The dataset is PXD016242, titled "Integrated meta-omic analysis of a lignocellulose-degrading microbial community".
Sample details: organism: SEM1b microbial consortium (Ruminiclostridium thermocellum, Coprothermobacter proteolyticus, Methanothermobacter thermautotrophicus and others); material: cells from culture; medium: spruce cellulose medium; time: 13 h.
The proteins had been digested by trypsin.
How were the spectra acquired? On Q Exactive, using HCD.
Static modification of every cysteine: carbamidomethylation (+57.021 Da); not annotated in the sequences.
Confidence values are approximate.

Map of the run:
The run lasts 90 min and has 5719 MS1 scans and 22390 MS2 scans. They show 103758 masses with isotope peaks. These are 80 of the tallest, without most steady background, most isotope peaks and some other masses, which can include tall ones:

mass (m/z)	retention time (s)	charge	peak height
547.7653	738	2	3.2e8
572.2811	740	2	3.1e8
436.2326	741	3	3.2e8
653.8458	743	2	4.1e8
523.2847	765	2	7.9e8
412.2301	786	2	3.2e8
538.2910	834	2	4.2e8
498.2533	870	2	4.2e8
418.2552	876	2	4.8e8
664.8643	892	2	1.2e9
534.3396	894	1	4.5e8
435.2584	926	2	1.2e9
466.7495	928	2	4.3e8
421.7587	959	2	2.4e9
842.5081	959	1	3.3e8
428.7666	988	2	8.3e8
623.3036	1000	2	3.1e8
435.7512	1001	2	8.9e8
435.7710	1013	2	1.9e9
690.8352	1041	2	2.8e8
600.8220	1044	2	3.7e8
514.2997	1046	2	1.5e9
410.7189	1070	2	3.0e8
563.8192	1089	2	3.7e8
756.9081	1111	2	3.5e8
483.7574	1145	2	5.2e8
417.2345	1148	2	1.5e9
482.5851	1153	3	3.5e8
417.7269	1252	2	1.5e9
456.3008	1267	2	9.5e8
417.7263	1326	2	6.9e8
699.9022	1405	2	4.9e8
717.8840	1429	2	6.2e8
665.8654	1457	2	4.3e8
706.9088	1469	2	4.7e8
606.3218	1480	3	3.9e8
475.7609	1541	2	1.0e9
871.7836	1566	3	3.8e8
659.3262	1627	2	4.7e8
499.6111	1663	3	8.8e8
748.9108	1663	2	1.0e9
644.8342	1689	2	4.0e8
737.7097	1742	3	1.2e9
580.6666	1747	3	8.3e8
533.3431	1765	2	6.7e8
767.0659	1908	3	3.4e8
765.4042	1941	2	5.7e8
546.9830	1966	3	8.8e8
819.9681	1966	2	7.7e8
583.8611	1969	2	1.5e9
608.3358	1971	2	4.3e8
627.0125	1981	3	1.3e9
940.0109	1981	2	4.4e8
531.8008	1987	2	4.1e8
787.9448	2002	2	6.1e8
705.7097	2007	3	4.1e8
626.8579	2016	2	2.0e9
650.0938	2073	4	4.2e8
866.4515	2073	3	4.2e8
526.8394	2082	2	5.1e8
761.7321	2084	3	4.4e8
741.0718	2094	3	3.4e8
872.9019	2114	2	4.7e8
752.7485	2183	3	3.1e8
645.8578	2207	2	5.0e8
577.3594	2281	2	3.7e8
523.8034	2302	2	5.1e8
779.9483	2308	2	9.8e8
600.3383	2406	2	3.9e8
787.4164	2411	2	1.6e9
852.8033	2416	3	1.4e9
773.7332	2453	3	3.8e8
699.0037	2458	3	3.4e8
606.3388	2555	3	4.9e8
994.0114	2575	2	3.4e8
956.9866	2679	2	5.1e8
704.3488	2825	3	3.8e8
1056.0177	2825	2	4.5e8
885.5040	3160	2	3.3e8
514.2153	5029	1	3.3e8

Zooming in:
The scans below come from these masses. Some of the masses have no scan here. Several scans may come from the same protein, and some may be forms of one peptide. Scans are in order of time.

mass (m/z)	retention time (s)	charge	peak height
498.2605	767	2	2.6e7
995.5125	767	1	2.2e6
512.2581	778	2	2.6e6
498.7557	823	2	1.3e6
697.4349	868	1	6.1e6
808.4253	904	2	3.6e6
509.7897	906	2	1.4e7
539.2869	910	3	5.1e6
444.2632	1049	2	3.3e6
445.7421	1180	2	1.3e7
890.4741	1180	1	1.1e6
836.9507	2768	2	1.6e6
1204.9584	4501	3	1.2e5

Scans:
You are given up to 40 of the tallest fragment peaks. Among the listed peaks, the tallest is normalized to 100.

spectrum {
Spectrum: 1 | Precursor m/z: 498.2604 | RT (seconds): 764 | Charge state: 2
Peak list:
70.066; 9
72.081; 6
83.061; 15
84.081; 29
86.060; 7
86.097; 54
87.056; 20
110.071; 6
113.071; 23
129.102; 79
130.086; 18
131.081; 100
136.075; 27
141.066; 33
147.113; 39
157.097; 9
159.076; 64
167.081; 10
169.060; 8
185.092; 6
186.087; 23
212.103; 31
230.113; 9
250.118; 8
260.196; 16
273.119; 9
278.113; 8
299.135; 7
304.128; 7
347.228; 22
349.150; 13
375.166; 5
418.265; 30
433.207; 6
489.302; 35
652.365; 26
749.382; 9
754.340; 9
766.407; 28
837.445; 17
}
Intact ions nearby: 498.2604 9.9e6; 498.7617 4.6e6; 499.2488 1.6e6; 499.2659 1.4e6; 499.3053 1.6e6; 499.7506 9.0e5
Proposed peptide: ASANYAASLK
Match confidence: 99%
Other candidates: none
Annotation:
mz,ion
147.113,y1
260.196,y2
347.228,y3
418.265,y4
489.302,y5
652.365,y6
766.407,y7
837.445,y8
159.076,b2
230.113,b3
129.102,y1-H2O
130.086,y1-NH3
749.382,y7-NH3
141.066,b2-H2O
212.103,b3-H2O
131.081,a2
186.087,internal AN
250.118,internal NY-CO
273.119,internal SAN
278.113,internal NY
349.150,internal ANY
84.081,immonium K-NH3
86.097,immonium L/I
87.056,immonium N
136.075,immonium Y

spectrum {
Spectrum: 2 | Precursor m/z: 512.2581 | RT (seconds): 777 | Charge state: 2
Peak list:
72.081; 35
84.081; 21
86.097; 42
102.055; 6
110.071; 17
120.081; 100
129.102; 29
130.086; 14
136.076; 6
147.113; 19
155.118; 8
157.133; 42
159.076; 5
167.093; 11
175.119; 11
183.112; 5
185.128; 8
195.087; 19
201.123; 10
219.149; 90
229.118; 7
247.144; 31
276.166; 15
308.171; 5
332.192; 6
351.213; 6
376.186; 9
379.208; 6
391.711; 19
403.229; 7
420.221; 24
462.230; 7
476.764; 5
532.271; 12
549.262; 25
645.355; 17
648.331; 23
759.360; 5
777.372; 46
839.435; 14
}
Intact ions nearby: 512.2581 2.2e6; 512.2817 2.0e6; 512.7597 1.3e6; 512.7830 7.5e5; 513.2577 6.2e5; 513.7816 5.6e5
Proposed peptide: FVEVSGETR
Match confidence: 99%
Other candidates: none
Annotation:
mz,ion
175.119,y1
276.166,y2
462.230,y4
549.262,y5
648.331,y6
777.372,y7
247.144,b2
376.186,b3
759.360,y7-H2O
219.149,a2
201.123,internal VE-CO
229.118,internal VE
72.081,immonium V
102.055,immonium E
120.081,immonium F

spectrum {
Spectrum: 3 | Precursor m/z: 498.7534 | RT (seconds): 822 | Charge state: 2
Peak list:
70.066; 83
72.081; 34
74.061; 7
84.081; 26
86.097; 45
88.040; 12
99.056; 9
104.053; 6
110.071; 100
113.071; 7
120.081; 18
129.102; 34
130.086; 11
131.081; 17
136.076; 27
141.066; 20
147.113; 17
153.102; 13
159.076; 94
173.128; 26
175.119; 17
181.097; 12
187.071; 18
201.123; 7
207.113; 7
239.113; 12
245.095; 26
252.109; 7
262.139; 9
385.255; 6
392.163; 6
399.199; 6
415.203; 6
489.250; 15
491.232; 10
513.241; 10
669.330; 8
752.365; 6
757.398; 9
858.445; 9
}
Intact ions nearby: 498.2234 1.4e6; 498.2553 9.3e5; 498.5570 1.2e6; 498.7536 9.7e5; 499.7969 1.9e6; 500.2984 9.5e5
Proposed peptide: ASAN[Deamidated]YAASLK
Match confidence: 40%
Other candidates: something unlisted (60%)
Annotation:
mz,ion
147.113,y1
159.076,b2
129.102,y1-H2O
130.086,y1-NH3
141.066,b2-H2O
131.081,a2
84.081,immonium K-NH3
86.097,immonium L/I
136.076,immonium Y

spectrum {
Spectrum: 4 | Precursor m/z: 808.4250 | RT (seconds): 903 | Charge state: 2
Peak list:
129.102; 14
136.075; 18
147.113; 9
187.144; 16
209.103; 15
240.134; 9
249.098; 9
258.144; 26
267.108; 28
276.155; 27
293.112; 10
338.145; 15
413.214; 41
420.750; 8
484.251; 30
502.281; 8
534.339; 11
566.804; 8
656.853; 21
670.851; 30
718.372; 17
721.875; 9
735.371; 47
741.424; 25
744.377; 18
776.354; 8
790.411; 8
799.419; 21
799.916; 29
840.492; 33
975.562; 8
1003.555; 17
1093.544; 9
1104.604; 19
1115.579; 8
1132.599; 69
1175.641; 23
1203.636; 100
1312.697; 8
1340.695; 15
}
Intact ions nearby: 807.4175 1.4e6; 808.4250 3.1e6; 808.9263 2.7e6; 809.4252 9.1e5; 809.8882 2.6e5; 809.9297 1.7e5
Proposed peptide: R[Methyl]ISIQEVYEAHEK
Match confidence: 45%
Other candidates: RISIQE[Methyl]VYEAHEK (40%); something unlisted (15%)
Localization is not certain.
Annotation for the first candidate:
mz,ion
147.113,y1
276.155,y2
413.214,y3
484.251,y4
776.354,y6
741.424,b6
840.492,b7
420.750,b7²⁺
1003.555,b8
502.281,b8²⁺
1132.599,b9
566.804,b9²⁺
1203.636,b10
1340.695,b11
670.851,b11²⁺
735.371,b12²⁺
129.102,y1-H2O
258.144,y2-H2O
1115.579,b9-NH3
975.562,a8
1104.604,a9
1175.641,a10
1312.697,a11
799.419,prec-H2O²⁺
799.916,prec-NH3²⁺
209.103,internal AH
249.098,internal HE-H2O
267.108,internal HE
293.112,internal YE
338.145,internal EAH
136.075,immonium Y

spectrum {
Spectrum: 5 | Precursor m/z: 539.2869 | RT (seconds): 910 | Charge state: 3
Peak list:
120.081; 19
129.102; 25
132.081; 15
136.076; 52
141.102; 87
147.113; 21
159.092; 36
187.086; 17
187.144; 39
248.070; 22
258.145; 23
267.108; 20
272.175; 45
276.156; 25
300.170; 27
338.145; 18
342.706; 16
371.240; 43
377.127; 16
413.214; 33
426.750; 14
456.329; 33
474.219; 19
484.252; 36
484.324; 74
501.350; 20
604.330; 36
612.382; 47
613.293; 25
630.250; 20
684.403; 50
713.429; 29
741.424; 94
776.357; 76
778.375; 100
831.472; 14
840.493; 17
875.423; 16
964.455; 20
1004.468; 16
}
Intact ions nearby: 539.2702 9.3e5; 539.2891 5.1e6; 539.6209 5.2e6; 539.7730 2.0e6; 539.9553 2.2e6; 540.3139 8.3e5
Proposed peptide: R[Methyl]ISIQEVYEAHEK
Match confidence: 85%
Other candidates: something unlisted (15%)
Annotation:
mz,ion
147.113,y1
276.156,y2
413.214,y3
484.252,y4
613.293,y5
776.357,y6
875.423,y7
1004.468,y8
371.240,b3
484.324,b4
612.382,b5
741.424,b6
840.493,b7
129.102,y1-H2O
258.145,y2-H2O
456.329,a4
713.429,a6
267.108,internal HE
338.145,internal EAH
136.076,immonium Y

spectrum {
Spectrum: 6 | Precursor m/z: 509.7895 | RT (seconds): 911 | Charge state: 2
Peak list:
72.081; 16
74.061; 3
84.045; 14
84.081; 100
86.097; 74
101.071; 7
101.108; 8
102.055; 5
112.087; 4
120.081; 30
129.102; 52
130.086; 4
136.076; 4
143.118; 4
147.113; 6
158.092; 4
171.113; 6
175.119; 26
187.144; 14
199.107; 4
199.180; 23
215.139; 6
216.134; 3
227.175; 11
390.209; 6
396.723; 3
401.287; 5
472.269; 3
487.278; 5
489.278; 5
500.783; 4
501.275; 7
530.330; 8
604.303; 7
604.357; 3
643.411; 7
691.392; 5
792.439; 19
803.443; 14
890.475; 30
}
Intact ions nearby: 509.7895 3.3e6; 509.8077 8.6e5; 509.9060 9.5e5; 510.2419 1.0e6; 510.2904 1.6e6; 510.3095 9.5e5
Proposed peptide: KSCIELLR
Match confidence: 99%
Other candidates: none
Annotation:
mz,ion
175.119,y1
401.287,y3
530.330,y4
643.411,y5
803.443,y6
890.475,y7
216.134,b2
158.092,y1-NH3
199.107,b2-NH3
101.108,a1
500.783,prec-H2O²⁺
501.275,prec-NH3²⁺
84.045,immonium E-H2O
84.081,immonium K-NH3
86.097,immonium L/I
102.055,immonium E
112.087,immonium R-NH3

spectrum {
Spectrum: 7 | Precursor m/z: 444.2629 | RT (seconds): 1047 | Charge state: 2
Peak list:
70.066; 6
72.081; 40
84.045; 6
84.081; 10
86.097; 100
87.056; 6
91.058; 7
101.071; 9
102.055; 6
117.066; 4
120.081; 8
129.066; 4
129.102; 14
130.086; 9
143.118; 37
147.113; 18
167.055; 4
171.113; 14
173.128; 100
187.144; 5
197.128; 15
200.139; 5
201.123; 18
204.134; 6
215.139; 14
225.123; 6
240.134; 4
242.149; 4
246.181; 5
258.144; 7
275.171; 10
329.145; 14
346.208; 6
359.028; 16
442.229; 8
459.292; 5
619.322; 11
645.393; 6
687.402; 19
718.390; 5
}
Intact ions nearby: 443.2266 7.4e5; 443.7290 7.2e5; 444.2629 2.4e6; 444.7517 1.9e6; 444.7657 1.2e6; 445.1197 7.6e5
Proposed peptide: ELGSLIQK
Match confidence: 75%
Other candidates: something unlisted (25%)
Annotation:
mz,ion
147.113,y1
275.171,y2
645.393,y6
129.102,y1-H2O
130.086,y1-NH3
258.144,y2-NH3
225.123,b2-H2O
102.055,a1
215.139,a2
84.045,immonium E-H2O
84.081,immonium K-NH3
86.097,immonium L/I
101.071,immonium Q

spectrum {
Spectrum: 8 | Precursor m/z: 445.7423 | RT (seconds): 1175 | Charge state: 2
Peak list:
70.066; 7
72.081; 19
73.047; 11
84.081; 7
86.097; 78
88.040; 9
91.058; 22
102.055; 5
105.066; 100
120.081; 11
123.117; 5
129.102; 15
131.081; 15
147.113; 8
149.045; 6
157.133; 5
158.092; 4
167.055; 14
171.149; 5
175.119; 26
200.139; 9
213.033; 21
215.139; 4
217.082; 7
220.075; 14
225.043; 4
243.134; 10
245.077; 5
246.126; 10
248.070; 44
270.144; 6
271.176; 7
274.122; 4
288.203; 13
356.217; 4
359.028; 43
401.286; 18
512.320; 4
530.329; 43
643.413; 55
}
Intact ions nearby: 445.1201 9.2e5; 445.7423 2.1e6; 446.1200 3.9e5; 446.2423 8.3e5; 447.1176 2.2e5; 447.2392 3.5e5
Against scan 6, the neutral mass is about 128.09 Da lighter. The peaks in common include scan 6's y1, y3, y4 and y5.
Proposed peptide: SCIELLR
Match confidence: 99%
Other candidates: none
Annotation:
mz,ion
175.119,y1
288.203,y2
401.286,y3
530.329,y4
643.413,y5
248.070,b2
158.092,y1-NH3
271.176,y2-NH3
512.320,y4-H2O
220.075,a2
215.139,internal IE-CO
243.134,internal IE
246.126,internal CI-CO
274.122,internal CI
356.217,internal IEL
86.097,immonium L/I
102.055,immonium E

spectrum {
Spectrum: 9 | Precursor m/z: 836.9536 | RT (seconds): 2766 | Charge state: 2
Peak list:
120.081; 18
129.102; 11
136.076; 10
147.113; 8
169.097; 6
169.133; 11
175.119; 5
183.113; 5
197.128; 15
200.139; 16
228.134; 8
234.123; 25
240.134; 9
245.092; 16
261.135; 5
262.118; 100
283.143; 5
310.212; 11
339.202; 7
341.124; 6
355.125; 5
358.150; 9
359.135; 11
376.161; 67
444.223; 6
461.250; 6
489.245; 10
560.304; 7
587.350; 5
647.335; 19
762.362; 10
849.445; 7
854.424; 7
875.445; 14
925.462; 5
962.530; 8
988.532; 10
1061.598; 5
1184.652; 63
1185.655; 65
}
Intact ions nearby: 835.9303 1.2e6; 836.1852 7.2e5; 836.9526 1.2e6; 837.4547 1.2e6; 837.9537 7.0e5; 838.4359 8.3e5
Proposed peptide: NFNIPVILDSGGDALK
Match confidence: 99%
Other candidates: none
Annotation:
mz,ion
147.113,y1
560.304,y6
647.335,y7
762.362,y8
875.445,y9
988.532,y10
1184.652,y12
262.118,b2
376.161,b3
489.245,b4
129.102,y1-H2O
245.092,b2-NH3
358.150,b3-H2O
359.135,b3-NH3
234.123,a2
461.250,a4
169.133,internal PV-CO
197.128,internal PV
200.139,internal NI-CO
228.134,internal NI
310.212,internal IPV
120.081,immonium F
1185.655,y12 iso1

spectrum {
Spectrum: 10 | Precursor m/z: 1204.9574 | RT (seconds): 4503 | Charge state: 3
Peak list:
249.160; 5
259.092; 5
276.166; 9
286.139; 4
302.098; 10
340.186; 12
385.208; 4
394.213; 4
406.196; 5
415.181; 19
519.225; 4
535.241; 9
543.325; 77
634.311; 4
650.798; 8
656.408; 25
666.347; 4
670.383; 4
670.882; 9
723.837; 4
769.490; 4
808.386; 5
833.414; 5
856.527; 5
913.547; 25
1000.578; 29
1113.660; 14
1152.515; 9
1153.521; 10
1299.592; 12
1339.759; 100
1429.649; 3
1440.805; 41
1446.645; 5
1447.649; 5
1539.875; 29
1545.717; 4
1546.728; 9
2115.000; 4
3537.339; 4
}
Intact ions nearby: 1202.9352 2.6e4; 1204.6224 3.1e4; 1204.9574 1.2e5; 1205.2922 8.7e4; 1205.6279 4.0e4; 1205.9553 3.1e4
Proposed peptide: YIEEVGTMN[Deamidated]VFFIIGDEIVTPELSGSILPGITR as its M+2 isotope
Match confidence: 70%
Other candidates: YIEEVGTMNVFFIIGDEIVTPELSGSILPGITR as its M+3 isotope (15%)
The 1 Da shift has two readings: isotope or deamidation.
Annotation for the first candidate:
mz,ion
276.166,y2
543.325,y5
656.408,y6
769.490,y7
856.527,y8
913.547,y9
1000.578,y10
1113.660,y11
1339.759,y13
670.383,y13²⁺
1440.805,y14
1539.875,y15
406.196,b3
535.241,b4
634.311,b5
249.160,a2
259.092,internal EE
286.139,internal EVG
302.098,internal GDE
340.186,internal PEL
394.213,internal VFF
415.181,internal EEVG
670.882,y13²⁺ iso1

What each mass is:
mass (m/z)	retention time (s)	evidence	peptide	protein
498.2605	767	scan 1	ASANYAASLK	ilvK
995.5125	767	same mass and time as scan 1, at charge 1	ASANYAASLK	ilvK
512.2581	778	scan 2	FVEVSGETR	Tagatose-6-phosphate kinase (A3DGU5)
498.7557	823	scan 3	ASAN[Deamidated]YAASLK (only a guess)	ilvK, if the peptide is right
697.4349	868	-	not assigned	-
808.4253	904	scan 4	R[Methyl]ISIQEVYEAHEK (site uncertain)	ilvK
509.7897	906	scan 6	KSCIELLR	ilvK
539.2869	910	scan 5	R[Methyl]ISIQEVYEAHEK	ilvK
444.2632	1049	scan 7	ELGSLIQK (uncertain)	Tagatose-6-phosphate kinase (A3DGU5), if the peptide is right
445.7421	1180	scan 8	SCIELLR	ilvK
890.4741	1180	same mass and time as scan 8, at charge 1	SCIELLR	ilvK
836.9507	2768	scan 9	NFNIPVILDSGGDALK	Tagatose-6-phosphate kinase (A3DGU5)
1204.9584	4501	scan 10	YIEEVGTMN[Deamidated]VFFIIGDEIVTPELSGSILPGITR as its M+2 isotope (uncertain)	ilvK

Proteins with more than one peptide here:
- Scans 1, 4, 5, 6, 8 and 10: 5 peptides of Branched-chain-amino-acid aminotransferase (ilvK, L7VNM0, Thermoclostridium stercorarium). These scans cover residues 195-204, 227-267 and 277-289 of its 353 residues. Scan 3 may belong here too.
- Scans 2 and 9: 2 peptides of Tagatose-6-phosphate kinase (Cthe_1956, A3DGU5, Acetivibrio thermocellus). These scans cover residues 80-88 and 157-172 of its 310 residues. Scan 7 may belong here too.